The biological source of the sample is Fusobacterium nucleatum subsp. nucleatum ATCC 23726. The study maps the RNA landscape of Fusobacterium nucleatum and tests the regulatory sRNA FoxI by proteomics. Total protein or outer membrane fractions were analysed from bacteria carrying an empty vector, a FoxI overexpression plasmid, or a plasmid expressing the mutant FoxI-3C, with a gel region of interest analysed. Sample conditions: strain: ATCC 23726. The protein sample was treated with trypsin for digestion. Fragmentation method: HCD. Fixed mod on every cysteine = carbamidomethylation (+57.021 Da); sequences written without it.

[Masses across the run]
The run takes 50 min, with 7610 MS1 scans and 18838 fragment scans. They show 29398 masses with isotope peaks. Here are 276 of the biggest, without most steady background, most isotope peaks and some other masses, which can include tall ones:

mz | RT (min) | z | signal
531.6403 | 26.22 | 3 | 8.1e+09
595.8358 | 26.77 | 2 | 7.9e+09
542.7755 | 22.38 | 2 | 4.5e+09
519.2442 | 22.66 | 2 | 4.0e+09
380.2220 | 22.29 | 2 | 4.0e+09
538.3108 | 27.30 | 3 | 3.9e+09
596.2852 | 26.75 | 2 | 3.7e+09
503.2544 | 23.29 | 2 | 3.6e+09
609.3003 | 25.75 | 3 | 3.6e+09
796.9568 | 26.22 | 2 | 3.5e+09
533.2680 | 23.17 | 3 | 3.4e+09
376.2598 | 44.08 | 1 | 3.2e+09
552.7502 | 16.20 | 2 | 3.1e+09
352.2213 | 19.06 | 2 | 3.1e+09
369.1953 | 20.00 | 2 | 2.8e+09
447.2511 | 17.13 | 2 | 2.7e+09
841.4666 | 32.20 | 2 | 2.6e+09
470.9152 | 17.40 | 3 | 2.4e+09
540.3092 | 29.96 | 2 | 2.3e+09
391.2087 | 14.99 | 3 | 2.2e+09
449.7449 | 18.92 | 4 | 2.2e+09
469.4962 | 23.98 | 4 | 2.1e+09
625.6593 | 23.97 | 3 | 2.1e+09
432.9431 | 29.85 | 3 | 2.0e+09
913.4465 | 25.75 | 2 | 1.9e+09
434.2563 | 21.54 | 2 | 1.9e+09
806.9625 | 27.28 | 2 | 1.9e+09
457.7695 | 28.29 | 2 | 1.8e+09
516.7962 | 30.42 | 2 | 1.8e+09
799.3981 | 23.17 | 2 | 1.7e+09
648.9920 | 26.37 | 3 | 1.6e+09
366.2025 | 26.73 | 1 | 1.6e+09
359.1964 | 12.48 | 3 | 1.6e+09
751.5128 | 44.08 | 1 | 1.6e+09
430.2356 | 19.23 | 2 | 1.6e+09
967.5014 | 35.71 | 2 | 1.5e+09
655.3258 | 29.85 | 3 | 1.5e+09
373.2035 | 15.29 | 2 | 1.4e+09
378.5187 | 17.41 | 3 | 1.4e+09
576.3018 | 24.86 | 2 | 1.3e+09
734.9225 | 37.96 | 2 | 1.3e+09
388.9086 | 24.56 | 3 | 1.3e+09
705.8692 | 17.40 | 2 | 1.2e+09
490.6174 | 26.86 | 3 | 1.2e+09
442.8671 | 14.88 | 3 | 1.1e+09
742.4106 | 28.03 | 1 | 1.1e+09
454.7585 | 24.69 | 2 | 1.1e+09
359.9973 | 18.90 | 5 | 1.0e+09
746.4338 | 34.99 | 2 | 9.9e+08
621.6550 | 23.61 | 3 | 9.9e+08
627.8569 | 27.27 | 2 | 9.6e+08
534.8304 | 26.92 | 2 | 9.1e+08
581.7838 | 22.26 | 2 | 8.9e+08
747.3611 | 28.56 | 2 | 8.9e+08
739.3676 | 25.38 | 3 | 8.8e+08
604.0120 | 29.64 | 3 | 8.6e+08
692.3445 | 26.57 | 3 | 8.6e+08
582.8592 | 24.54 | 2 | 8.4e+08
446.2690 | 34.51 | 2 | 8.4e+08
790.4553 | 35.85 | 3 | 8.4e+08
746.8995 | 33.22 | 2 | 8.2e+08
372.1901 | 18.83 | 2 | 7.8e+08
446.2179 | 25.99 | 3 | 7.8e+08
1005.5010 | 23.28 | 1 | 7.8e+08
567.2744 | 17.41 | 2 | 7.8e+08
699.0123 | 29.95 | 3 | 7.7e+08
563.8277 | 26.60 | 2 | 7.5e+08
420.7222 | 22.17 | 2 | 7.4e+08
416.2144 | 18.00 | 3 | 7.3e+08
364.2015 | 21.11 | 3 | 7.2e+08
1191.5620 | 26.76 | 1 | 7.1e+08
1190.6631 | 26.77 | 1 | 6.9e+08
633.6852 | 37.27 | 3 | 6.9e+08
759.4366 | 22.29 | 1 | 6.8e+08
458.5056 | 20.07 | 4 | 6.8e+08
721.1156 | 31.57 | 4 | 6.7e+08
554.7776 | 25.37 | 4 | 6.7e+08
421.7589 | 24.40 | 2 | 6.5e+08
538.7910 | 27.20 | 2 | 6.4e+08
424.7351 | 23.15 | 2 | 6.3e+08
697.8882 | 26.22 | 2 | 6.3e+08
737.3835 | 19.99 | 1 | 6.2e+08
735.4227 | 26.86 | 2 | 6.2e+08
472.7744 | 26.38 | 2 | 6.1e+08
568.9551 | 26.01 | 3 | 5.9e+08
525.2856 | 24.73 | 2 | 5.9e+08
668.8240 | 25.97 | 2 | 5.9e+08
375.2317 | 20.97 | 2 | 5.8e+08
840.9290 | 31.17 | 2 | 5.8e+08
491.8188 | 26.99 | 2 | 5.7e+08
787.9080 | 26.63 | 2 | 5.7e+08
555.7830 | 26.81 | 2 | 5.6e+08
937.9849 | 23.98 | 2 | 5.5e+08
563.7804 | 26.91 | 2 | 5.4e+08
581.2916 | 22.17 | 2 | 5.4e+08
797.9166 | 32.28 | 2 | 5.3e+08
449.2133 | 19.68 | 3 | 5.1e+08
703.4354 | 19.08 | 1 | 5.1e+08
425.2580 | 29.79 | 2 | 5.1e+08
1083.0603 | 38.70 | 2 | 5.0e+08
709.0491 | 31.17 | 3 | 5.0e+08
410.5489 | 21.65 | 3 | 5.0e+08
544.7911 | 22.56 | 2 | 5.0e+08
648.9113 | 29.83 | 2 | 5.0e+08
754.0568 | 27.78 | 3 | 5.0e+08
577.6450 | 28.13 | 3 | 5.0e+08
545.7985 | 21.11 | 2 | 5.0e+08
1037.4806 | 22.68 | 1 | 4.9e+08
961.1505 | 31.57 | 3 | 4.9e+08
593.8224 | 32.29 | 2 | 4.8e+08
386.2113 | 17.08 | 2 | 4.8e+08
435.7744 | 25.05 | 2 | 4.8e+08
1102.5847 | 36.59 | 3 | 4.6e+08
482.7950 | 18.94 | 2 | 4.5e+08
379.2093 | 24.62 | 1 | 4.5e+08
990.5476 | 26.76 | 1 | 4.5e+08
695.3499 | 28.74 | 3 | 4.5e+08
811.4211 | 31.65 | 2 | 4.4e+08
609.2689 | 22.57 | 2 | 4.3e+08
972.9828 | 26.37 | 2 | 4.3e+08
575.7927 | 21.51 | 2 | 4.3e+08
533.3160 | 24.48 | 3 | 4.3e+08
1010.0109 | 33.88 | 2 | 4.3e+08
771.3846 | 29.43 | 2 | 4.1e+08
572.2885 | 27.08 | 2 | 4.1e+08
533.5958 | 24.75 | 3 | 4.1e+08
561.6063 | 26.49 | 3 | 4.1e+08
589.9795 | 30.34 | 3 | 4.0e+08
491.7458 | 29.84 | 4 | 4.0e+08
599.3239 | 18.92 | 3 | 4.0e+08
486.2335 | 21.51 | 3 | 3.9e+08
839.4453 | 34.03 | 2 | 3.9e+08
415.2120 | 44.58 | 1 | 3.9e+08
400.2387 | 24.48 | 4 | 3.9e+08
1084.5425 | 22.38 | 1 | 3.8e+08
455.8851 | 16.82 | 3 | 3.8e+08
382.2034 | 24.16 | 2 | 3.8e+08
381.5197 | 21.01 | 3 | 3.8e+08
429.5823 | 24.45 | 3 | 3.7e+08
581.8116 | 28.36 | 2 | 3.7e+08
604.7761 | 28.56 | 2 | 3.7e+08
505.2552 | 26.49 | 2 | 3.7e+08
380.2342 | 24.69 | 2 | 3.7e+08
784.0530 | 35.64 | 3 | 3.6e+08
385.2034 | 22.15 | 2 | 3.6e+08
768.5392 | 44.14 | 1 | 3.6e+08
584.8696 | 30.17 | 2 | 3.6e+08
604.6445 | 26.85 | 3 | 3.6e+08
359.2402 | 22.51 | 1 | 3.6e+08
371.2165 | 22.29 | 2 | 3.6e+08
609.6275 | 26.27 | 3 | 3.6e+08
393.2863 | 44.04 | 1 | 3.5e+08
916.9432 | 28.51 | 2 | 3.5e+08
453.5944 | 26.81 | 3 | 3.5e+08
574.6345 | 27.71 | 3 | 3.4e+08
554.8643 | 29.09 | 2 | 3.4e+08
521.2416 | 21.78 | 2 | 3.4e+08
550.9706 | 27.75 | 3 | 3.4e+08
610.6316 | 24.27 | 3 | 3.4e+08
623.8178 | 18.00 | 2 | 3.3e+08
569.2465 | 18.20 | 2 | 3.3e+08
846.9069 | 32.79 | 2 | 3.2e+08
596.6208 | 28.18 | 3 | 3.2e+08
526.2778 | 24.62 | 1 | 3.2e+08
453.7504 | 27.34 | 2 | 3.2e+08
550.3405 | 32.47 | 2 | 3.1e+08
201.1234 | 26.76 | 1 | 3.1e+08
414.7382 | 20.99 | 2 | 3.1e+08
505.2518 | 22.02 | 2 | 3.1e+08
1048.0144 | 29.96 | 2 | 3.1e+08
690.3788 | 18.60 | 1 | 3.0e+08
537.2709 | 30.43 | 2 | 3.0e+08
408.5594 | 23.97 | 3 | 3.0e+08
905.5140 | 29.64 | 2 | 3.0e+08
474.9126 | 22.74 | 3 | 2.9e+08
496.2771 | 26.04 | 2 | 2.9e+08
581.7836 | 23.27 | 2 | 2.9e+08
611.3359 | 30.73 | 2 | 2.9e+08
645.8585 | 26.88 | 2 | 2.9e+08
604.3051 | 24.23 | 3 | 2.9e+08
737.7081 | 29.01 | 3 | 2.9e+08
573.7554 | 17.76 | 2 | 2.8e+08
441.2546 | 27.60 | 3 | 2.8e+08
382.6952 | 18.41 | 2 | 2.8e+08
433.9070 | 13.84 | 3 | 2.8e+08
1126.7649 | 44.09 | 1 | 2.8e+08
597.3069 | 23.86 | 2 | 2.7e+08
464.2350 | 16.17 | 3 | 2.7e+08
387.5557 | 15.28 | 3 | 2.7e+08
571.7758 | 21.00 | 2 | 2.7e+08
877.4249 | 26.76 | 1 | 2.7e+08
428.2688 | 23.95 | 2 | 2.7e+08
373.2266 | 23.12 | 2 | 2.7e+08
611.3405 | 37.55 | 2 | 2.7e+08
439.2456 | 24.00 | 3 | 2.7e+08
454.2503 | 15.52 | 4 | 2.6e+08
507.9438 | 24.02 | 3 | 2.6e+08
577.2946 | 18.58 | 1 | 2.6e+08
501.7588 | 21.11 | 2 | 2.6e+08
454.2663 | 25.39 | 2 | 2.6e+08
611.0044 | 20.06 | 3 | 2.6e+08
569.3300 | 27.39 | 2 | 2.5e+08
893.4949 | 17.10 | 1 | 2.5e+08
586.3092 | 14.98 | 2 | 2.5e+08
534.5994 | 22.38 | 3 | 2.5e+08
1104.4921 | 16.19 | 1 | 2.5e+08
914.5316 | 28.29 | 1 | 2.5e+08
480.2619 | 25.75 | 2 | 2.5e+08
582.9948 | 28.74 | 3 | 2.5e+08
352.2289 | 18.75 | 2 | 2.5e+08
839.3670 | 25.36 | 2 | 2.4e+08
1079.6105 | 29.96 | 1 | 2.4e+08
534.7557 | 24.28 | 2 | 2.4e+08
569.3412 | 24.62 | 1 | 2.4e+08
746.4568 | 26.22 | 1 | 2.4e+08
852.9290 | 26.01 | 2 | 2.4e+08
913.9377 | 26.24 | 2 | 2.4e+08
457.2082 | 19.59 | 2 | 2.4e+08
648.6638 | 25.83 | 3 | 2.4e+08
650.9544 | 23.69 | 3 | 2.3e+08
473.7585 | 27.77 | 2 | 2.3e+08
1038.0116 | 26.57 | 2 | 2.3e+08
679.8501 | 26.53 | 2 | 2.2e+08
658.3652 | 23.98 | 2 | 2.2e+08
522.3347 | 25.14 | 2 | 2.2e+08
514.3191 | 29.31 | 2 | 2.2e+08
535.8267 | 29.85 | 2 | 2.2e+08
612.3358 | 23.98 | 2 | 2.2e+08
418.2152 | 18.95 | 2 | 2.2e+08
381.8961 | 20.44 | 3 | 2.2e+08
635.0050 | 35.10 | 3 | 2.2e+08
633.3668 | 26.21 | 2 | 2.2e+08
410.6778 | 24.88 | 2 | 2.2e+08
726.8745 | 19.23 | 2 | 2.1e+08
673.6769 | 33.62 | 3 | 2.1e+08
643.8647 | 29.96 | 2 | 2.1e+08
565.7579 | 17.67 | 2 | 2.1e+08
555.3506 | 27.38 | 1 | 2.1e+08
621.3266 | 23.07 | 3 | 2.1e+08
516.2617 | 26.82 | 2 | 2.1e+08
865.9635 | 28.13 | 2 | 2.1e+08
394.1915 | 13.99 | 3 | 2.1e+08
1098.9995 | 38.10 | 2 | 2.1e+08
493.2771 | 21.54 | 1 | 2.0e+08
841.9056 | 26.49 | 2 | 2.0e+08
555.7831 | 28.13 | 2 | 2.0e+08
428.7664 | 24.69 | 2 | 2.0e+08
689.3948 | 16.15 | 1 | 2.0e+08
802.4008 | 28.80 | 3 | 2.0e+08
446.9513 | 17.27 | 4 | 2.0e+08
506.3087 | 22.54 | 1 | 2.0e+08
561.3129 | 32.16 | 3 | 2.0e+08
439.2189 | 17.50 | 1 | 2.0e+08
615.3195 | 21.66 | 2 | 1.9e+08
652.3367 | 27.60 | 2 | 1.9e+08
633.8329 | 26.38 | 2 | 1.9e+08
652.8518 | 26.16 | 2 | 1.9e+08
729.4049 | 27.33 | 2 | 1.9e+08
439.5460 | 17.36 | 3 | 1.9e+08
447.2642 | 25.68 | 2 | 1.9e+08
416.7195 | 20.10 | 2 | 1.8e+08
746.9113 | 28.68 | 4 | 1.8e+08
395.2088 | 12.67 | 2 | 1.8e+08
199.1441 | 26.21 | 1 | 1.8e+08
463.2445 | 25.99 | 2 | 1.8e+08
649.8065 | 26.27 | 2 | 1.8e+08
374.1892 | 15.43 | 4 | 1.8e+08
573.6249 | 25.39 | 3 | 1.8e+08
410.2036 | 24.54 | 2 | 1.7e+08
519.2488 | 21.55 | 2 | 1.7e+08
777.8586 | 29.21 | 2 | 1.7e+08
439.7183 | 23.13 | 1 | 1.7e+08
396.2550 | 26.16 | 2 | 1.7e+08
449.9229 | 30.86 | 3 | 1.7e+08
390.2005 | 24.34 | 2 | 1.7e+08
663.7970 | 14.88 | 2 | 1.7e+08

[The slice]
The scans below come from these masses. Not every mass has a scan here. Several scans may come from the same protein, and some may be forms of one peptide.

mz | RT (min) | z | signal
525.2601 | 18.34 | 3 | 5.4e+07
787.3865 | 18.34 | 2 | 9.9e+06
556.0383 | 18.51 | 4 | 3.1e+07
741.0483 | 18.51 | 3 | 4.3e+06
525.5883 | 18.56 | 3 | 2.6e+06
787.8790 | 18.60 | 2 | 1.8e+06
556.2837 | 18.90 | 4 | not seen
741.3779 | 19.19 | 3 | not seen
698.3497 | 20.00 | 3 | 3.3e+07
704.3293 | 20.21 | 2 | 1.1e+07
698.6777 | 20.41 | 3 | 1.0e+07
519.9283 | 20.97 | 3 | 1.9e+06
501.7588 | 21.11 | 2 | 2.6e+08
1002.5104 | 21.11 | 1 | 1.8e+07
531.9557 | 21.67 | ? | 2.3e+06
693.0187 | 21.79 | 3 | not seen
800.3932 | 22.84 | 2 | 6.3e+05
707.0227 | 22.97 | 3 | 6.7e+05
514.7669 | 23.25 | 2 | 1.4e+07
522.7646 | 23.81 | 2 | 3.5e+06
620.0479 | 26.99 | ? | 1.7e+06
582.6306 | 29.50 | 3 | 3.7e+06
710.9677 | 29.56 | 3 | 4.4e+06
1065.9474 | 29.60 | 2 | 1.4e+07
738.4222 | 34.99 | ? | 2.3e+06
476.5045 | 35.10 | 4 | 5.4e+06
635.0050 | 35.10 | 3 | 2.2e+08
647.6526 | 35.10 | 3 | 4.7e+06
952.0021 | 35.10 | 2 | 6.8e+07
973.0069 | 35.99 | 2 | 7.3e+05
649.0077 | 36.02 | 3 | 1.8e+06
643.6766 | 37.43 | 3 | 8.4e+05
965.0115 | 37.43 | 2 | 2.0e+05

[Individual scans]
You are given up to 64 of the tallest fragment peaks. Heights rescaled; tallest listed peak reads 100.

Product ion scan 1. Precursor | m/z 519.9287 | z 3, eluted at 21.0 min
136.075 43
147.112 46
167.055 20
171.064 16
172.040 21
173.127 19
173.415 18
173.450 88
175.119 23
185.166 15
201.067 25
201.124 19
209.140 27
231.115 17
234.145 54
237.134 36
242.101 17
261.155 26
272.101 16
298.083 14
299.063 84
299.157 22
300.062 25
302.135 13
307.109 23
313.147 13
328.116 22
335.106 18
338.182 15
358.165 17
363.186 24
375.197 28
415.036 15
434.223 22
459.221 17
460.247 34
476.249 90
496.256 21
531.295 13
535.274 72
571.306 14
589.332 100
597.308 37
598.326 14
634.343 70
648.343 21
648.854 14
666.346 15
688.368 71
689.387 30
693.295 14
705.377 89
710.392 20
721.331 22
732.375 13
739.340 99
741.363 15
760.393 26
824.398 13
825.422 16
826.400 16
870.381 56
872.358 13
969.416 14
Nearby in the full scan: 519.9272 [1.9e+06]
Peak annotations:
mz,ion
147.11,y1+
261.16,y2+
375.20,y3+
476.25,y4+
589.33,y5+
237.13,b2+
338.18,b3+
496.26,b5+
313.15,b6++
739.34,b8+
870.38,b9+
358.17,y3-NH3+
459.22,y4-NH3+
721.33,b8-H2O+
209.14,a2+
Call: HVTTGEGGMVLTNNK (confidence 99%)

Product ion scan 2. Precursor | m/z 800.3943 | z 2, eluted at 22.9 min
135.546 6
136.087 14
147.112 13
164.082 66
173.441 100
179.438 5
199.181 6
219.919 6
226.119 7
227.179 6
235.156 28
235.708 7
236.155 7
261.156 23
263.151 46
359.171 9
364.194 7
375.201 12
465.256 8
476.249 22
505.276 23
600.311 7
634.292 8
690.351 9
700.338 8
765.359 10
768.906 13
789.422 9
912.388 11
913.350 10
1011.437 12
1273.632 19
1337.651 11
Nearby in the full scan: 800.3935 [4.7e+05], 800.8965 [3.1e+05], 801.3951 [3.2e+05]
Relative to scan 1, this peptide measures about 42.01 Da heavier. Recurring here: scan 1's y1+, y2+, y3+ and y4+. Shifted by that mass: that scan's b9+ to 912.39.
Peak annotations:
mz,ion
147.11,y1+
261.16,y2+
375.20,y3+
476.25,y4+
1337.65,y13+
164.08,b1+
263.15,b2+
364.19,b3+
765.36,b8+
912.39,b9+
1011.44,b10+
136.09,a1+
235.16,a2+
Call: [Delta:H(2)C(2)]-HVTTGEGGM[Oxidation]VLTNNK (confidence 85%)

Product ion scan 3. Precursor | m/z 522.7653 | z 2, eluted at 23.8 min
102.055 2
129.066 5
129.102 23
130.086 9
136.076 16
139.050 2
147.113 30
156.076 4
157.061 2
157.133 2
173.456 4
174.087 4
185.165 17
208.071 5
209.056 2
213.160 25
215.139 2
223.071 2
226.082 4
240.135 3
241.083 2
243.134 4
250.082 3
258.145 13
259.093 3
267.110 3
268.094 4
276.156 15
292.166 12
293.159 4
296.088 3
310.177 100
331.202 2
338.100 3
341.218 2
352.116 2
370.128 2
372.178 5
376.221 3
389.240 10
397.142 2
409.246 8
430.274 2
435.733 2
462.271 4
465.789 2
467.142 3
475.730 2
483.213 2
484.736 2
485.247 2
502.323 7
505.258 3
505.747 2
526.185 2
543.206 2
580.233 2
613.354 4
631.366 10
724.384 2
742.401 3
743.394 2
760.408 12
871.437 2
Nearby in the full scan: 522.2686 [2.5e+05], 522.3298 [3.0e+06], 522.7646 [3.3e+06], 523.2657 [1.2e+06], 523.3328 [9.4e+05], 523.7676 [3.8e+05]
Peak annotations:
mz,ion
147.11,y1+
276.16,y2+
389.24,y3+
502.32,y4+
631.37,y5+
760.41,y6+
157.06,b1+
543.21,b4+
129.10,y1-H2O+
130.09,y1-NH3+
258.15,y2-H2O+
613.35,y5-H2O+
742.40,y6-H2O+
871.44,y7-NH3+
435.73,y7-H2O++
267.11,b2-H2O+
268.09,b2-NH3+
129.07,a1+
372.18,int. EEL
102.06,imm(E)
Call: [Acetyl]-NQEELIEK (confidence 90%)

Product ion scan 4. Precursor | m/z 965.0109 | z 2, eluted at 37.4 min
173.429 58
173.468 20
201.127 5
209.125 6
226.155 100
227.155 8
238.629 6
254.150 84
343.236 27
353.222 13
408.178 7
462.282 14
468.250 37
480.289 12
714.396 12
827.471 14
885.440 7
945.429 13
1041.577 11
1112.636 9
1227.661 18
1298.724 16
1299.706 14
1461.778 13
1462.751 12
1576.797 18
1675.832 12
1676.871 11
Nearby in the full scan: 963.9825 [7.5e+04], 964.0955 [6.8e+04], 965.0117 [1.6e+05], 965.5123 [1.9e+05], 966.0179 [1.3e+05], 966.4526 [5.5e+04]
Peak annotations:
mz,ion
343.24,y3+
480.29,y4+
714.40,y6+
827.47,y7+
1112.64,y10+
1227.66,y11+
1298.72,y12+
1461.78,y13+
1576.80,y14+
254.15,b2+
353.22,b3+
468.25,b4+
462.28,y4-H2O+
226.16,a2+
Call: [Delta:H(2)C(2)]-NIVDYADATILSFHPVK (confidence 85%)

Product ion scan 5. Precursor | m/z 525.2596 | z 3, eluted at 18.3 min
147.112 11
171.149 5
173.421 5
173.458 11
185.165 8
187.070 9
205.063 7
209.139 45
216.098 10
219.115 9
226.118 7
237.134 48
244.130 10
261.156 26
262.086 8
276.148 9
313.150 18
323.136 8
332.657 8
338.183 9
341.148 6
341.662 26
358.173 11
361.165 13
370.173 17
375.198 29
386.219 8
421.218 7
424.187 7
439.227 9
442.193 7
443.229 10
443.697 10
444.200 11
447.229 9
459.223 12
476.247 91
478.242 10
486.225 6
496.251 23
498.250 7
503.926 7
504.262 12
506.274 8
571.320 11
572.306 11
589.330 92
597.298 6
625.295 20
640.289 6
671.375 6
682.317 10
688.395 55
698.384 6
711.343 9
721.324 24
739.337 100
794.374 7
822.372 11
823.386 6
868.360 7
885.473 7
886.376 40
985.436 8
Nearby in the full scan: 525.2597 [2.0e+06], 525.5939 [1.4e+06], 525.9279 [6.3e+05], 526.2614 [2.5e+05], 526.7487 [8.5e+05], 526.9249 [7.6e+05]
Relative to scan 1, the neutral mass is about 15.99 Da heavier. The peaks in common include that scan's b5+, b6++, b8+, y1+, y2+, y3+, y4+ and y5+. Moved by the same mass: that scan's b9+ to 886.38.
Peak annotations:
mz,ion
147.11,y1+
261.16,y2+
375.20,y3+
476.25,y4+
589.33,y5+
688.40,y6+
237.13,b2+
338.18,b3+
439.23,b4+
496.25,b5+
625.30,b6+
313.15,b6++
682.32,b7+
341.66,b7++
739.34,b8+
370.17,b8++
886.38,b9+
443.70,b9++
985.44,b10+
244.13,y2-NH3+
358.17,y3-NH3+
459.22,y4-NH3+
571.32,y5-H2O+
572.31,y5-NH3+
671.38,y6-NH3+
885.47,y9-CH4SO+
421.22,b4-H2O+
478.24,b5-H2O+
332.66,b7-H2O++
721.32,b8-H2O+
361.17,b8-H2O++
822.37,b9-CH4SO+
868.36,b9-H2O+
209.14,a2+
597.30,a6+
711.34,a8+
503.93,parent-CH4SO+++
187.07,int. GE
205.06,int. GM[Oxidation]
216.10,int. TN
262.09,int. GGM[Oxidation]
444.20,b9++ iso1
504.26,parent-CH4SO+++ iso1
Call: HVTTGEGGM[Oxidation]VLTNNK (confidence 99%)

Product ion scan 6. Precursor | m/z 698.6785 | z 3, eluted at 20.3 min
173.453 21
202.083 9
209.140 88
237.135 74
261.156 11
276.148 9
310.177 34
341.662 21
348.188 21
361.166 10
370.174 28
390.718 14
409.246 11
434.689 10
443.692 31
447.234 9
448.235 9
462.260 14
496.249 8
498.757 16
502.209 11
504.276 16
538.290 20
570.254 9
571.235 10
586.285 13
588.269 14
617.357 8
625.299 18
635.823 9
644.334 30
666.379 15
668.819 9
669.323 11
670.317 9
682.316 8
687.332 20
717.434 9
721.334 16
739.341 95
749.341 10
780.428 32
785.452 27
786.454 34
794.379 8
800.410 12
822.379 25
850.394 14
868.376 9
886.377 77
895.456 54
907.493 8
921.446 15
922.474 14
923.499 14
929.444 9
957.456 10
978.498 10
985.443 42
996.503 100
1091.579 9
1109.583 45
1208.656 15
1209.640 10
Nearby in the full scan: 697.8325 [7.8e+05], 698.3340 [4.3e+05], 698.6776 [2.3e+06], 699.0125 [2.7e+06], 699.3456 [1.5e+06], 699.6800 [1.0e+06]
Relative to scan 5, the neutral mass is about 520.26 Da heavier. The peaks in common include that scan's b6+, b7+, b7++, b8+, b8++, b9+, b9++ and b10+. Moved by the same mass: scan 5's y3+ to 895.46 (y7+ here), y4+ to 996.50 (y8+ here), y5+ to 1109.58 (y9+ here), y6+ to 1208.66 (y10+ here).
Peak annotations:
mz,ion
310.18,y2+
409.25,y3+
538.29,y4+
666.38,y5+
780.43,y6+
390.72,y6++
895.46,y7+
448.24,y7++
996.50,y8+
498.76,y8++
1109.58,y9+
1208.66,y10+
586.29,y16+++
929.44,y17++
237.14,b2+
496.25,b5+
625.30,b6+
682.32,b7+
341.66,b7++
739.34,b8+
370.17,b8++
886.38,b9+
443.69,b9++
985.44,b10+
978.50,y8-H2O+
1091.58,y9-H2O+
721.33,b8-H2O+
361.17,b8-H2O++
822.38,b9-CH4SO+
434.69,b9-H2O++
921.45,b10-CH4SO+
209.14,a2+
Call: HVTTGEGGM[Oxidation]VLTN[Deamidated]NKEVYK (confidence 98%)

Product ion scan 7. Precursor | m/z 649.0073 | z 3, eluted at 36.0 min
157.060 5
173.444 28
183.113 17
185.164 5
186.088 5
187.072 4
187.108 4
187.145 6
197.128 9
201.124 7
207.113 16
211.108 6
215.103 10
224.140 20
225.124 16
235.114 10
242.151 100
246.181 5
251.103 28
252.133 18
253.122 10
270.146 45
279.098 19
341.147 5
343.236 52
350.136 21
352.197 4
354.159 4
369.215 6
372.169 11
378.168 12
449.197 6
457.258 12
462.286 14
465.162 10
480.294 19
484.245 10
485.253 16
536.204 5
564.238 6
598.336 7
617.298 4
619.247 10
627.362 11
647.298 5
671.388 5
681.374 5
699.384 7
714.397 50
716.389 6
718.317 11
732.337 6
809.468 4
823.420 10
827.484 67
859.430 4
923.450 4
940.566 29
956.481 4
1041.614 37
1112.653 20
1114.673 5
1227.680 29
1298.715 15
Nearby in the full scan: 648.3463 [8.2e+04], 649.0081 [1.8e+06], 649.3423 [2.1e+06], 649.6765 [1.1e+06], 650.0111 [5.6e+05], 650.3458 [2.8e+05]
Compared with scan 4, this peptide measures about 15.99 Da heavier. Recurring here: that scan's y3+, y4+, y6+, y7+, y10+, y11+ and y12+. Shifted by that mass: scan 4's b2+ to 270.15, b3+ to 369.22, b4+ to 484.25.
Peak annotations:
mz,ion
246.18,y2+
343.24,y3+
480.29,y4+
627.36,y5+
714.40,y6+
827.48,y7+
940.57,y8+
1041.61,y9+
1112.65,y10+
1227.68,y11+
1298.72,y12+
157.06,b1+
270.15,b2+
369.22,b3+
484.25,b4+
462.29,y4-H2O+
809.47,y7-H2O+
252.13,b2-H2O+
253.12,b2-NH3+
242.15,a2+
183.11,int. LS-H2O
187.07,int. AD
187.11,int. VD-CO
197.13,int. PV
201.12,int. LS
215.10,int. VD
251.10,int. DY-CO
279.10,int. DY
350.14,int. DYA
354.16,int. SFH-H2O
372.17,int. SFH
378.17,int. VDY
465.16,int. DYAD
485.25,int. LSFH
Call: [Acetyl]-NIVDYADATILSFHPVK (confidence 85%)

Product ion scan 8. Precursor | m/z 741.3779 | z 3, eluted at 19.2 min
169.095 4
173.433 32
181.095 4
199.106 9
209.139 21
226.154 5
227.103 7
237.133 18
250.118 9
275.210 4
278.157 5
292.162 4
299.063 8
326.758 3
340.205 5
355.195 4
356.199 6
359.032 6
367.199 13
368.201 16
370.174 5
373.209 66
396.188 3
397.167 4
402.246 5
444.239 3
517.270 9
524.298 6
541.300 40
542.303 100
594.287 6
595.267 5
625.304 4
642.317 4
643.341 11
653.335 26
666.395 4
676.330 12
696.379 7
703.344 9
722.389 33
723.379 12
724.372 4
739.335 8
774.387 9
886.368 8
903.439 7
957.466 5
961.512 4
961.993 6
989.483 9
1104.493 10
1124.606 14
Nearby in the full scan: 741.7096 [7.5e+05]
Peak annotations:
mz,ion
275.21,y2+
666.40,y5+
1124.61,y9+
237.13,b2+
625.30,b6+
739.34,b8+
370.17,b8++
886.37,b9+
209.14,a2+
Call: HVTTGEGGM[Oxidation]VLTNN[Deamidated]KEVYKK (confidence 20%); else HVTTGEGGM[Oxidation]VLTN[Deamidated]NKEVYKK (confidence 15%)

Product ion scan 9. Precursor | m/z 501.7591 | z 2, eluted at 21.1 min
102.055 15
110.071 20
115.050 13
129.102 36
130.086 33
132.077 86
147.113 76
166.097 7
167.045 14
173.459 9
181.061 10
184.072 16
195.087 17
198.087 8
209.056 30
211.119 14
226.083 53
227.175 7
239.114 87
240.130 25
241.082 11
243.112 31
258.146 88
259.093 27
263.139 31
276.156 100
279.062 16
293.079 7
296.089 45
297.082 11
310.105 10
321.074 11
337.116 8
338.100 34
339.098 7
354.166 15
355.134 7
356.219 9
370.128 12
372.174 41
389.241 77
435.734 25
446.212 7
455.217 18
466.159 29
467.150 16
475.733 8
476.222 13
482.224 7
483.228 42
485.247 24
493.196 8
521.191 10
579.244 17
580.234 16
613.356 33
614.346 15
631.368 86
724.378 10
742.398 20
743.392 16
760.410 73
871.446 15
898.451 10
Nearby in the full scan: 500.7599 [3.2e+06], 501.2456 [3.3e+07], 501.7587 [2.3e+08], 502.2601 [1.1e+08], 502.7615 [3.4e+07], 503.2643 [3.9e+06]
Against scan 3, this peptide measures about 42.01 Da lighter. Recurring here: scan 3's y1+, y2+, y3+, y5+ and y6+.
Peak annotations:
mz,ion
147.11,y1+
276.16,y2+
389.24,y3+
631.37,y5+
760.41,y6+
243.11,b2+
129.10,y1-H2O+
130.09,y1-NH3+
258.15,y2-H2O+
613.36,y5-H2O+
614.35,y5-NH3+
742.40,y6-H2O+
871.45,y7-NH3+
435.73,y7-H2O++
226.08,b2-NH3+
227.18,int. LI
241.08,int. EE-H2O
259.09,int. EE
356.22,int. ELI
102.06,imm(E)
Call: NQEELIEK (confidence 98%)

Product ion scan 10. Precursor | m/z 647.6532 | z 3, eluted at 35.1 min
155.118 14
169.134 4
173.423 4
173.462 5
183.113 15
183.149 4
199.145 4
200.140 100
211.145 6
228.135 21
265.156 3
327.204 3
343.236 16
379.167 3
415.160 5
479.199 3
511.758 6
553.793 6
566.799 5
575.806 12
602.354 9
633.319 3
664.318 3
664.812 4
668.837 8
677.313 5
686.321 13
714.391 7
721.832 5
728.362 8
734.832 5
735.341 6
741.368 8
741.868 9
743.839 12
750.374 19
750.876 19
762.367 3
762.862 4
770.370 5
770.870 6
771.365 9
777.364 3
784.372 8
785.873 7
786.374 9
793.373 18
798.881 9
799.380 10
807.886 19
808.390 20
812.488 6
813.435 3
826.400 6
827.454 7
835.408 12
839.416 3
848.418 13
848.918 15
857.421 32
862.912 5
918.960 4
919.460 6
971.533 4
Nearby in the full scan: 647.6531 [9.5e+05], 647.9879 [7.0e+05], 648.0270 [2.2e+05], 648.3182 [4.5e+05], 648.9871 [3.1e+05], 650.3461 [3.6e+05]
Peak annotations:
mz,ion
343.24,y3+
714.39,y6+
633.32,y11++
668.84,y12++
750.37,y13++
807.89,y14++
857.42,y15++
228.14,b2+
327.20,b3+
741.37,y13-H2O++
741.87,y13-NH3++
798.88,y14-H2O++
799.38,y14-NH3++
848.42,y15-H2O++
848.92,y15-NH3++
200.14,a2+
750.88,y13++ iso1
808.39,y14++ iso1
Call: NIVDYADATILSFHPVK with a calcium ion in place of two protons (+37.947 Da); the site is not settled (confidence 40%)

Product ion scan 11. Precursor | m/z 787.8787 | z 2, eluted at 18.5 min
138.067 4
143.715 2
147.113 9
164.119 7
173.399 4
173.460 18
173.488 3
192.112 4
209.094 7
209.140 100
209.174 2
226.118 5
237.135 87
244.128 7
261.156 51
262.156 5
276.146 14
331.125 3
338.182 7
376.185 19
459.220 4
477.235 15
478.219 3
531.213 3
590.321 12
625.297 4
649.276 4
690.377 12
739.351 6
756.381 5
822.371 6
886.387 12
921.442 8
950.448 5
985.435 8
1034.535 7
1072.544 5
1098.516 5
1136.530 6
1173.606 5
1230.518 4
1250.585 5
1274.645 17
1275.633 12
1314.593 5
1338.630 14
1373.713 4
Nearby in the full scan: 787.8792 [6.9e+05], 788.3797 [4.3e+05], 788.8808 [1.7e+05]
Compared with scan 5, the neutral mass is about 0.99 Da heavier. Shared peaks include scan 5's b2+, b3+, b6+, b8+, b9+, b10+, y1+ and y2+. Shifted by that mass: scan 5's y3+ to 376.19, y4+ to 477.24, y5+ to 590.32.
Peak annotations:
mz,ion
147.11,y1+
261.16,y2+
376.19,y3+
477.24,y4+
590.32,y5+
950.45,y9+
1136.53,y11+
1338.63,y13+
237.14,b2+
338.18,b3+
625.30,b6+
739.35,b8+
886.39,b9+
985.44,b10+
1098.52,b11+
1314.59,b13+
244.13,y2-NH3+
459.22,y4-H2O+
921.44,b10-CH4SO+
1034.54,b11-CH4SO+
209.14,a2+
331.13,int. TN[Deamidated]N
Call: HVTTGEGGM[Oxidation]VLTN[Deamidated]NK (confidence 99%)

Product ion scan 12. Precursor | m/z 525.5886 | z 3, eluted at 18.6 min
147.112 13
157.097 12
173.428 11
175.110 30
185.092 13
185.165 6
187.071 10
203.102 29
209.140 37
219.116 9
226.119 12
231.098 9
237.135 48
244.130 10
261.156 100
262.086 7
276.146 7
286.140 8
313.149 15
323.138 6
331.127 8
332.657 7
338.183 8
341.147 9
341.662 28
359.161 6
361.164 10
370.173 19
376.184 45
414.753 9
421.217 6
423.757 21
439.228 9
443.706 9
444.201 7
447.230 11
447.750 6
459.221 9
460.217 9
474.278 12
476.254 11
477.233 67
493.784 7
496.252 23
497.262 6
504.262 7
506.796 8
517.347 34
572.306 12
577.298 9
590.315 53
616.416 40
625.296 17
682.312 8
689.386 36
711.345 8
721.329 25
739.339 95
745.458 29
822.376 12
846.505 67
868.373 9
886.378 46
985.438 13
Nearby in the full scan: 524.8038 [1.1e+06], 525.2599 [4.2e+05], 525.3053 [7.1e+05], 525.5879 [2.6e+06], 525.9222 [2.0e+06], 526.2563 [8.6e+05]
The same neutral mass as scan 11, in a different charge state and at about the same time. Shared peaks include scan 11's b8+, b9+, b10+, y1+, y2+, y3+, y4+ and y5+.
Peak annotations:
mz,ion
147.11,y1+
261.16,y2+
376.18,y3+
477.23,y4+
590.32,y5+
689.39,y6+
447.23,y8++
237.14,b2+
338.18,b3+
439.23,b4+
496.25,b5+
625.30,b6+
313.15,b6++
682.31,b7+
341.66,b7++
739.34,b8+
370.17,b8++
886.38,b9+
985.44,b10+
244.13,y2-NH3+
359.16,y3-NH3+
459.22,y4-H2O+
572.31,y5-H2O+
421.22,b4-H2O+
332.66,b7-H2O++
721.33,b8-H2O+
361.16,b8-H2O++
822.38,b9-CH4SO+
868.37,b9-H2O+
209.14,a2+
711.35,a8+
185.09,int. TT-H2O
187.07,int. GE
203.10,int. TT
262.09,int. GGM[Oxidation]
331.13,int. TN[Deamidated]N
Call: HVTTGEGGM[Oxidation]VLTN[Deamidated]NK (confidence 95%)

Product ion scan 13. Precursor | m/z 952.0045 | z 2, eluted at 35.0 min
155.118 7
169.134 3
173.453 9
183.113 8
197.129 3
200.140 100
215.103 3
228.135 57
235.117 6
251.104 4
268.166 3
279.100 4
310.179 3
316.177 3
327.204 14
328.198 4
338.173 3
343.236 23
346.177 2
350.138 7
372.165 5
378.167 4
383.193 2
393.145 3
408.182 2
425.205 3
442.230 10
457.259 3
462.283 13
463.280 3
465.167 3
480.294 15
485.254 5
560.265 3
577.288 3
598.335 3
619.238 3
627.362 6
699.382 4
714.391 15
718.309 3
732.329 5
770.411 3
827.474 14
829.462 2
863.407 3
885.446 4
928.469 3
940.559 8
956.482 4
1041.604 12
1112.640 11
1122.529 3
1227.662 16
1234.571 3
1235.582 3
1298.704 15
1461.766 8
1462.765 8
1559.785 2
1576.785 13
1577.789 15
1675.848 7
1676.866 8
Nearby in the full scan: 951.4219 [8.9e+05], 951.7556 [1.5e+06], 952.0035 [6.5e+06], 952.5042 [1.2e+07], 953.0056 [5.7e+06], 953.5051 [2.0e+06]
Compared with scan 4, the neutral mass is about 26.01 Da lighter. Recurring here: that scan's y4+, y6+, y7+, y10+, y11+, y12+, y13+ and y14+. Shifted by that mass: that scan's b2+ to 228.14, b3+ to 327.20, b4+ to 442.23.
Peak annotations:
mz,ion
343.24,y3+
480.29,y4+
627.36,y5+
714.39,y6+
827.47,y7+
940.56,y8+
1041.60,y9+
1112.64,y10+
1227.66,y11+
1298.70,y12+
1461.77,y13+
1576.79,y14+
1675.85,y15+
228.14,b2+
327.20,b3+
442.23,b4+
462.28,y4-H2O+
1559.79,y14-NH3+
310.18,b3-NH3+
425.21,b4-NH3+
200.14,a2+
169.13,int. PV-CO
197.13,int. PV
215.10,int. VD
235.12,int. HP
372.17,int. SFH
378.17,int. VDY
1462.77,y13+ iso1
1577.79,y14+ iso1
1676.87,y15+ iso1
Call: NIVDYADATILSFHPVK (confidence 99%)

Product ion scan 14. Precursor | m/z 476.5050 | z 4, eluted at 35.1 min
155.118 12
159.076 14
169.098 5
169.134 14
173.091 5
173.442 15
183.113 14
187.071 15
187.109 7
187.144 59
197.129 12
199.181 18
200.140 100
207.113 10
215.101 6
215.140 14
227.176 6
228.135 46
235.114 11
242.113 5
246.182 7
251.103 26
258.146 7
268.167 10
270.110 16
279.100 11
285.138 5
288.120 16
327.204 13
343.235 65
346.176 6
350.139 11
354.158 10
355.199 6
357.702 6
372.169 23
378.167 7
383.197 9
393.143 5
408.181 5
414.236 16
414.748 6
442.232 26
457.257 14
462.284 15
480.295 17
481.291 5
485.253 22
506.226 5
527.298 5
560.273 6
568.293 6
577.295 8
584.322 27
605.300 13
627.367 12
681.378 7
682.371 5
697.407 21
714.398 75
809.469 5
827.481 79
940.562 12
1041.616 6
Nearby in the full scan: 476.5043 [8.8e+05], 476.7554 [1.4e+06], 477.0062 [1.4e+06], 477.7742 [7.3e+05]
The same neutral mass as scan 13, at another charge and at about the same time. Shared peaks include that scan's b4+, y3+, y4+, y5+, y6+, y7+, y8+ and y9+.
Peak annotations:
mz,ion
246.18,y2+
343.24,y3+
480.30,y4+
627.37,y5+
714.40,y6+
357.70,y6++
827.48,y7+
940.56,y8+
1041.62,y9+
228.14,b2+
327.20,b3+
442.23,b4+
605.30,b5+
462.28,y4-H2O+
809.47,y7-H2O+
200.14,a2+
414.24,a4+
159.08,int. AD-CO
169.13,int. PV-CO
173.09,int. AT
187.07,int. AD
187.14,int. TI-CO
197.13,int. PV
199.18,int. IL-CO
215.14,int. TI
227.18,int. IL
251.10,int. DY-CO
270.11,int. DAT-H2O
279.10,int. DY
285.14,int. FH
288.12,int. DAT
350.14,int. DYA
354.16,int. SFH-H2O
372.17,int. SFH
378.17,int. VDY
485.25,int. LSFH
Call: NIVDYADATILSFHPVK (confidence 99%)

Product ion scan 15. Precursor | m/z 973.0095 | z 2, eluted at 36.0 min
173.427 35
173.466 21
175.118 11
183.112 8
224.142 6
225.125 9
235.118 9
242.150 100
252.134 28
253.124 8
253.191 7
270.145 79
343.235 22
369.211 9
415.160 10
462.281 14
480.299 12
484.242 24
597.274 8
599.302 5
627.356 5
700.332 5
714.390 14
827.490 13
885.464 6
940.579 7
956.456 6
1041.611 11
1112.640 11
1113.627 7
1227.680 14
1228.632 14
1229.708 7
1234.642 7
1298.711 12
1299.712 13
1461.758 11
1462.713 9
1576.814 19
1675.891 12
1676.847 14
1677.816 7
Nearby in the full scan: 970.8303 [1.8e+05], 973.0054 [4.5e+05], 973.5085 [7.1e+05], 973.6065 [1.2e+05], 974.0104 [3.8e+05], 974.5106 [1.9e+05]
The same neutral mass as scan 7, at another charge and at about the same time. Recurring here: scan 7's y5+, y6+, y7+, y8+, y9+, y10+, y11+ and y12+.
Peak annotations:
mz,ion
343.24,y3+
480.30,y4+
627.36,y5+
714.39,y6+
827.49,y7+
940.58,y8+
1041.61,y9+
1112.64,y10+
1227.68,y11+
1298.71,y12+
1461.76,y13+
1576.81,y14+
1675.89,y15+
270.15,b2+
369.21,b3+
484.24,b4+
462.28,y4-H2O+
252.13,b2-H2O+
700.33,b6-H2O+
242.15,a2+
235.12,int. HP
1299.71,y12+ iso1
Call: [Acetyl]-NIVDYADATILSFHPVK (confidence 85%)

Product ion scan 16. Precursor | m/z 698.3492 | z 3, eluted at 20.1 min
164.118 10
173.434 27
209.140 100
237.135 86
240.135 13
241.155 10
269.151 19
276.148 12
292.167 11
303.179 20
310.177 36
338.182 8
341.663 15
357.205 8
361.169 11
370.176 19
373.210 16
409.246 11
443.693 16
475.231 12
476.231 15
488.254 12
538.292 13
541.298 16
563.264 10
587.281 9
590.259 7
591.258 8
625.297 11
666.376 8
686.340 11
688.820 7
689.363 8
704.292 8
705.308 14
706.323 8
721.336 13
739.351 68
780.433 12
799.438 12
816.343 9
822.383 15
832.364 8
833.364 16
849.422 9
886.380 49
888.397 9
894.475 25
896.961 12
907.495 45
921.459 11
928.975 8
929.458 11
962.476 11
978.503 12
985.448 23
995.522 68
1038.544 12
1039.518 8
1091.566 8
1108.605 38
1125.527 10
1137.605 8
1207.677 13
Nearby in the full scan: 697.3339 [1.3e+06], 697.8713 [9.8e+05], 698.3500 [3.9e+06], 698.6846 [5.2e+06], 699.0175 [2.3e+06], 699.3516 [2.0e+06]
Compared with scan 6, this peptide measures about 0.99 Da lighter. Recurring here: scan 6's b9+, b9++, b10+, y2+, y3+, y4+, y5+ and y6+. Shifted by that mass: that scan's y7+ to 894.48, y8+ to 995.52, y9+ to 1108.61, y10+ to 1207.68.
Peak annotations:
mz,ion
310.18,y2+
409.25,y3+
538.29,y4+
666.38,y5+
780.43,y6+
894.48,y7+
995.52,y8+
1108.61,y9+
1207.68,y10+
928.98,y17++
978.50,y18++
237.14,b2+
338.18,b3+
625.30,b6+
341.66,b7++
739.35,b8+
370.18,b8++
886.38,b9+
443.69,b9++
985.45,b10+
292.17,y2-H2O+
1091.57,y9-NH3+
896.96,y17-CH4SO++
721.34,b8-H2O+
361.17,b8-H2O++
822.38,b9-CH4SO+
209.14,a2+
Call: HVTTGEGGM[Oxidation]VLTNNKEVYK (confidence 99%)
Likely co-fragmented peptide: KEVMPAPTPAPEK, charge 2, m/z 697.87; its peaks: y3+ 373.21, b4+ 488.25, y5+ 541.30, y9+ 907.50, y11+ 1137.61

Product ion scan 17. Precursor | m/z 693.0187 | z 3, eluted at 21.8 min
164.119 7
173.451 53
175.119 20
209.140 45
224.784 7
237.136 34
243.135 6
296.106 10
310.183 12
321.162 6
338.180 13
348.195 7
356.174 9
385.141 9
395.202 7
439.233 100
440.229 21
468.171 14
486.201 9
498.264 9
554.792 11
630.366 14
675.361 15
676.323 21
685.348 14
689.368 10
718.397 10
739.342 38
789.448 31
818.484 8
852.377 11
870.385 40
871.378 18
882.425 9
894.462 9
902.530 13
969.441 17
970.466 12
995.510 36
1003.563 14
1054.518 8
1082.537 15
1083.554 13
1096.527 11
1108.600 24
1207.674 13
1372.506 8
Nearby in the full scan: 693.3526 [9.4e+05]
Relative to scan 16, this peptide measures about 15.99 Da lighter. Shared peaks include that scan's b2+, b3+, b8+, y7+, y8+, y9+ and y10+. Moved by the same mass: scan 16's b9+ to 870.39, b10+ to 969.44.
Peak annotations:
mz,ion
894.46,y7+
995.51,y8+
498.26,y8++
1108.60,y9+
1207.67,y10+
237.14,b2+
338.18,b3+
439.23,b4+
739.34,b8+
870.39,b9+
969.44,b10+
1082.54,b11+
689.37,y12-H2O++
852.38,b9-H2O+
209.14,a2+
310.18,a3+
Call: HVTTGEGGMVLTNNKEVYK (confidence 90%)

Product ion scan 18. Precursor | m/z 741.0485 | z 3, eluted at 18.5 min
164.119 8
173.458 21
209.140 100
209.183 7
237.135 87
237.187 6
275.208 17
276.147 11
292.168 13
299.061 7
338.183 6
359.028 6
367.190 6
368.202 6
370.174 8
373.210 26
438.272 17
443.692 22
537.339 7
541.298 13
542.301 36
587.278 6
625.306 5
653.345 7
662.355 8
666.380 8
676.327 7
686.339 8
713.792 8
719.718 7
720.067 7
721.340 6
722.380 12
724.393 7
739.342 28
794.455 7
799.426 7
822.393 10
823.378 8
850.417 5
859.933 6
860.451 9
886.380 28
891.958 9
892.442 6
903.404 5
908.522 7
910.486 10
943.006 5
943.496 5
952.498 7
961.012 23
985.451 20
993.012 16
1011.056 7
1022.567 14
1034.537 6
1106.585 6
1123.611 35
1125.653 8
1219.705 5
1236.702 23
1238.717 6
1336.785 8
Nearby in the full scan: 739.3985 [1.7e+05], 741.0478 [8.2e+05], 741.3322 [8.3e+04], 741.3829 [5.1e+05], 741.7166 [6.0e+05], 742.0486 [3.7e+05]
Relative to scan 16, the neutral mass is about 128.10 Da heavier. The peaks in common include scan 16's b2+, b3+, b6+, b8+, b8++, b9+, b9++ and b10+. Moved by the same mass: that scan's y2+ to 438.27 (y3+ here), y3+ to 537.34 (y4+ here), y4+ to 666.38 (y5+ here), y6+ to 908.52 (y7+ here), y7+ to 1022.57 (y8+ here).
Peak annotations:
mz,ion
275.21,y2+
438.27,y3+
537.34,y4+
666.38,y5+
908.52,y7+
1022.57,y8+
1123.61,y9+
1236.70,y10+
891.96,y16++
993.01,y18++
237.14,b2+
338.18,b3+
625.31,b6+
739.34,b8+
370.17,b8++
886.38,b9+
443.69,b9++
985.45,b10+
892.44,b17++
1106.59,y9-NH3+
961.01,y18-CH4SO++
721.34,b8-H2O+
1034.54,b11-CH4SO+
209.14,a2+
719.72,parent-CH4SO+++
292.17,int. YK
Call: HVTTGEGGM[Oxidation]VLTNNKEVYKK (confidence 99%)

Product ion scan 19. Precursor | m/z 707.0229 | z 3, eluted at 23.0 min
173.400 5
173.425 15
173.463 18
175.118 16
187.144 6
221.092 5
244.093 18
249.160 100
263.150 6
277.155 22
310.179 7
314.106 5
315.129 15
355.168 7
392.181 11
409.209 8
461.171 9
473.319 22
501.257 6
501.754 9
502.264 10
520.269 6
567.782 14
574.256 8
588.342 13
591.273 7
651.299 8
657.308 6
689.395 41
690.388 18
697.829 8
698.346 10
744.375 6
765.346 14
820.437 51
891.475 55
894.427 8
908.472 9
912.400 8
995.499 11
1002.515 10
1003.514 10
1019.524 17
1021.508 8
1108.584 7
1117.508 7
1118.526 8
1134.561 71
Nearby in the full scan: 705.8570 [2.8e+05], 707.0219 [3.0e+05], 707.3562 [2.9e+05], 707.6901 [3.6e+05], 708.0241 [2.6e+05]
Peak annotations:
mz,ion
310.18,y2+
995.50,y8+
1108.58,y9+
263.15,b2+
651.30,b6+
765.35,b8+
912.40,b9+
520.27,y4-H2O+
Call: [Delta:H(2)C(2)]-HVTTGEGGM[Oxidation]VLTNNKEVYK (confidence 35%)

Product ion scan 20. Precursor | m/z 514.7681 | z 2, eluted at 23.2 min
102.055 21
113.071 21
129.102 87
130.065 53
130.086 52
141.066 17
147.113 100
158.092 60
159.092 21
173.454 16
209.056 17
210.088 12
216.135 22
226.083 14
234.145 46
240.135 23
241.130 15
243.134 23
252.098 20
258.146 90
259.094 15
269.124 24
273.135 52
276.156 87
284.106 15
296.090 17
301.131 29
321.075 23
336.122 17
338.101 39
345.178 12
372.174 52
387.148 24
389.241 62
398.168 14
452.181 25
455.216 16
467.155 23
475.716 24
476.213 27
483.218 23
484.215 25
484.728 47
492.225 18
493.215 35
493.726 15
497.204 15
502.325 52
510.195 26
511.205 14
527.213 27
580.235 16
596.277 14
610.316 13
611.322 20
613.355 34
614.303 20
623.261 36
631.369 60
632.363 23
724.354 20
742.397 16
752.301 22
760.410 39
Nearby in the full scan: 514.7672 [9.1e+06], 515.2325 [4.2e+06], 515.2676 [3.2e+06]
Against scan 9, this peptide measures about 26.02 Da heavier. Shared peaks include that scan's y1+, y2+, y3+, y5+ and y6+. Moved by the same mass: that scan's b2+ to 269.12.
Peak annotations:
mz,ion
147.11,y1+
276.16,y2+
389.24,y3+
502.33,y4+
631.37,y5+
760.41,y6+
141.07,b1+
269.12,b2+
398.17,b3+
527.21,b4+
129.10,y1-H2O+
130.09,y1-NH3+
258.15,y2-H2O+
613.36,y5-H2O+
742.40,y6-H2O+
252.10,b2-NH3+
623.26,b5-NH3+
113.07,a1+
241.13,a2+
102.06,imm(E)
Call: [Delta:H(2)C(2)]-NQEELIEK (confidence 90%)

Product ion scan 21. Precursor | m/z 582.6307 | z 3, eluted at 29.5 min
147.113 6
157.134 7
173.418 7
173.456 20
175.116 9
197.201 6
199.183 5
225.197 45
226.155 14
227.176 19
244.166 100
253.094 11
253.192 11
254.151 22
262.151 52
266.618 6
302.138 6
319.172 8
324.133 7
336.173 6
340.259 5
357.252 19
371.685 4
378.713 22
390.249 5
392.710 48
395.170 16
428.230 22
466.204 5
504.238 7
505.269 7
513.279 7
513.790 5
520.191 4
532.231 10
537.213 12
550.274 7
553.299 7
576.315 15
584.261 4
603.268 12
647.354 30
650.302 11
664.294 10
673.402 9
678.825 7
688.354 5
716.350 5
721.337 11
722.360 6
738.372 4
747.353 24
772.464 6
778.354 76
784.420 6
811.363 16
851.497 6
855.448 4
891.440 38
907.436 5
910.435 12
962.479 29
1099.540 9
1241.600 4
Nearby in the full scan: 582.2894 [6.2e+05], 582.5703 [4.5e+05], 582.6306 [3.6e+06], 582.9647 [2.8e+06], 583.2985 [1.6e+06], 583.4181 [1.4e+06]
Peak annotations:
mz,ion
175.12,y1+
262.15,y2+
537.21,y4+
650.30,y5+
721.34,y6+
778.35,y7+
891.44,y8+
962.48,y9+
1099.54,y10+
550.27,y10++
1241.60,y12+
678.83,y13++
747.35,y14++
253.19,b2+
390.25,b3+
505.27,b4+
576.32,b5+
647.35,b6+
784.42,b7+
392.71,b7++
855.45,b8+
428.23,b8++
513.28,b10++
520.19,y4-NH3+
225.20,a2+
253.09,int. HD
324.13,int. HDA
395.17,int. HDAA
Call: [Delta:H(2)C(2)]-ILHDAAHAIGAICDSR (confidence 80%)

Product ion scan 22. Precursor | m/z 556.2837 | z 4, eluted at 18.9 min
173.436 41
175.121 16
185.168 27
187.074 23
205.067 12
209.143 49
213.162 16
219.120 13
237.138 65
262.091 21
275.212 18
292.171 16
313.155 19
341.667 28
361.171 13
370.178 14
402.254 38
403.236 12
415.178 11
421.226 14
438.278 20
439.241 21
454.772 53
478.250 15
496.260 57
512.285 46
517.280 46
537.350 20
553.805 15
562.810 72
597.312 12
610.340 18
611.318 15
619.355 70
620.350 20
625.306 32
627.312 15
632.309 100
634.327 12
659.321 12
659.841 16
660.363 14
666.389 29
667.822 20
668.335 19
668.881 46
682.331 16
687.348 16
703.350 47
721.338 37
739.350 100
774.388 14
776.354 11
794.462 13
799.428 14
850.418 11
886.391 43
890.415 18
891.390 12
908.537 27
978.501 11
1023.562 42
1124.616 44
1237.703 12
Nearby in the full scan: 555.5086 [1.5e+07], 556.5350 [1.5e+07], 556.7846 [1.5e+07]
Relative to scan 18, the neutral mass is about 0.98 Da heavier. The peaks in common include scan 18's b8+, b8++, b9+, y2+, y3+, y4+, y5+ and y7+. Shifted by that mass: that scan's y8+ to 1023.56, y9+ to 1124.62, y10+ to 1237.70.
Peak annotations:
mz,ion
275.21,y2+
438.28,y3+
537.35,y4+
666.39,y5+
908.54,y7+
454.77,y7++
1023.56,y8+
512.29,y8++
1124.62,y9+
562.81,y9++
1237.70,y10+
619.36,y10++
668.88,y11++
799.43,y14++
237.14,b2+
439.24,b4+
496.26,b5+
625.31,b6+
313.16,b6++
682.33,b7+
341.67,b7++
739.35,b8+
370.18,b8++
886.39,b9+
553.81,y9-H2O++
610.34,y10-H2O++
421.23,b4-H2O+
478.25,b5-H2O+
721.34,b8-H2O+
361.17,b8-H2O++
209.14,a2+
597.31,a6+
185.17,int. VL-CO
187.07,int. GE
205.07,int. GM[Oxidation]
213.16,int. VL
262.09,int. GGM[Oxidation]
292.17,int. YK
Call: HVTTGEGGM[Oxidation]VLTN[Deamidated]NKEVYKK (confidence 98%)

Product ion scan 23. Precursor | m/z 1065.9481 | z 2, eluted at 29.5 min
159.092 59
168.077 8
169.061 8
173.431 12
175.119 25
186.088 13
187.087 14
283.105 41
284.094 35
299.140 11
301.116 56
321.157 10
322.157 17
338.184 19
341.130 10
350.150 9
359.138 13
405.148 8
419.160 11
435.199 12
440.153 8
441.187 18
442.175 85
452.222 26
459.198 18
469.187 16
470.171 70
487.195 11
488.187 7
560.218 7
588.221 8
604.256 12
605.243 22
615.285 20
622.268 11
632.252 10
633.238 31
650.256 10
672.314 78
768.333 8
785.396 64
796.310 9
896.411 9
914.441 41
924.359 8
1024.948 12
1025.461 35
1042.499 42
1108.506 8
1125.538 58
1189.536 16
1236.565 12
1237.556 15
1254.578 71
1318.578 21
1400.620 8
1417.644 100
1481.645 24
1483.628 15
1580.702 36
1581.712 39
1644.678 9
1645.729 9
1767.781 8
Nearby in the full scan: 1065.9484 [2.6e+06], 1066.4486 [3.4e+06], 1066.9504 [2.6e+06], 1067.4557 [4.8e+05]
Peak annotations:
mz,ion
175.12,y1+
338.18,y2+
452.22,y3+
615.29,y4+
672.31,y5+
785.40,y6+
914.44,y7+
1042.50,y8+
1189.54,y9+
1318.58,y10+
1481.65,y11+
186.09,b2+
301.12,b3+
487.20,b4+
650.26,b5+
321.16,y2-NH3+
435.20,y3-NH3+
1025.46,y8-NH3+
1125.54,y9-CH4SO+
1254.58,y10-CH4SO+
1417.64,y11-CH4SO+
1580.70,y12-CH4SO+
168.08,b2-H2O+
169.06,b2-NH3+
283.11,b3-H2O+
469.19,b4-H2O+
470.17,b4-NH3+
632.25,b5-H2O+
633.24,b5-NH3+
924.36,b7-H2O+
459.20,a4+
622.27,a5+
322.16,int. WY-CO
350.15,int. WY
359.14,int. GDW
405.15,int. EM[Oxidation]Q
440.15,int. YEM[Oxidation]
159.09,imm(W)
1581.71,y12-CH4SO+ iso1
Call: QGDWYYEM[Oxidation]QELGYNYR (confidence 99%)

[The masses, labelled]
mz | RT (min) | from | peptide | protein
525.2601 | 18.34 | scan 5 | HVTTGEGGM[Oxidation]VLTNNK | pseC
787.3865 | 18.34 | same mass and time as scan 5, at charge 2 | HVTTGEGGM[Oxidation]VLTNNK | pseC
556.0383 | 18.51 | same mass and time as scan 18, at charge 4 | HVTTGEGGM[Oxidation]VLTNNKEVYKK | pseC
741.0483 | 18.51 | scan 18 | HVTTGEGGM[Oxidation]VLTNNKEVYKK | pseC
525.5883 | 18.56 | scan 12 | HVTTGEGGM[Oxidation]VLTN[Deamidated]NK | pseC
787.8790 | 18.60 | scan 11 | HVTTGEGGM[Oxidation]VLTN[Deamidated]NK | pseC
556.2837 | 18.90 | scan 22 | HVTTGEGGM[Oxidation]VLTN[Deamidated]NKEVYKK | pseC
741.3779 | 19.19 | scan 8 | HVTTGEGGM[Oxidation]VLTNN[Deamidated]KEVYKK (only a guess) | pseC, if the peptide is right
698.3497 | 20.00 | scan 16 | HVTTGEGGM[Oxidation]VLTNNKEVYK | pseC
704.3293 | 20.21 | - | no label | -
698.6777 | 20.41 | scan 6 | HVTTGEGGM[Oxidation]VLTN[Deamidated]NKEVYK | pseC
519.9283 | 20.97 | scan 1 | HVTTGEGGMVLTNNK | pseC
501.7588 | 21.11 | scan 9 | NQEELIEK | pseC
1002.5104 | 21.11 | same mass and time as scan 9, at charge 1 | NQEELIEK | pseC
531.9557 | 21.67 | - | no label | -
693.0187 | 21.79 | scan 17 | HVTTGEGGMVLTNNKEVYK | pseC
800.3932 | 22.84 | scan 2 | [Delta:H(2)C(2)]-HVTTGEGGM[Oxidation]VLTNNK | pseC
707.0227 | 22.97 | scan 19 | [Delta:H(2)C(2)]-HVTTGEGGM[Oxidation]VLTNNKEVYK (only a guess) | pseC, if the peptide is right
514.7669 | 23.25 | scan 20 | [Delta:H(2)C(2)]-NQEELIEK | pseC
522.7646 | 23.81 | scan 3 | [Acetyl]-NQEELIEK | pseC
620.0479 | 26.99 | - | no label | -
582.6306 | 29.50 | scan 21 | [Delta:H(2)C(2)]-ILHDAAHAIGAICDSR (uncertain) | pseC, if the peptide is right
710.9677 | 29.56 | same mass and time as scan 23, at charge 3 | QGDWYYEM[Oxidation]QELGYNYR | pseC
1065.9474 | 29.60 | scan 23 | QGDWYYEM[Oxidation]QELGYNYR | pseC
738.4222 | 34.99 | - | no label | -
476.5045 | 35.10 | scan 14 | NIVDYADATILSFHPVK | pseC
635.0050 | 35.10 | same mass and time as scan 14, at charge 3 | NIVDYADATILSFHPVK | pseC
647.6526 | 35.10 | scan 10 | NIVDYADATILSFHPVK and a calcium ion in place of two protons (+37.947 Da), position not fixed by the fragments (only a guess) | pseC, if the peptide is right
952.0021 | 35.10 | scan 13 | NIVDYADATILSFHPVK | pseC
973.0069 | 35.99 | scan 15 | [Acetyl]-NIVDYADATILSFHPVK | pseC
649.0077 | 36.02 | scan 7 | [Acetyl]-NIVDYADATILSFHPVK | pseC
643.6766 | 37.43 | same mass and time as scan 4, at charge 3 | [Delta:H(2)C(2)]-NIVDYADATILSFHPVK | pseC
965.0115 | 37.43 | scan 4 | [Delta:H(2)C(2)]-NIVDYADATILSFHPVK | pseC

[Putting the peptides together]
- Scans 1, 2, 3, 4, 5, 6, 7, 9, 11, 12, 13, 14, 15, 16, 17, 18, 20, 22 and 23: 6 peptides of UDP-4-keto-6-deoxy-N-acetylglucosamine 4-aminotransferase (pseC, D5RFF7). These scans cover residues 168-204 and 216-239 of its 400 residues. Scans 8, 10, 19 and 21 may belong here too.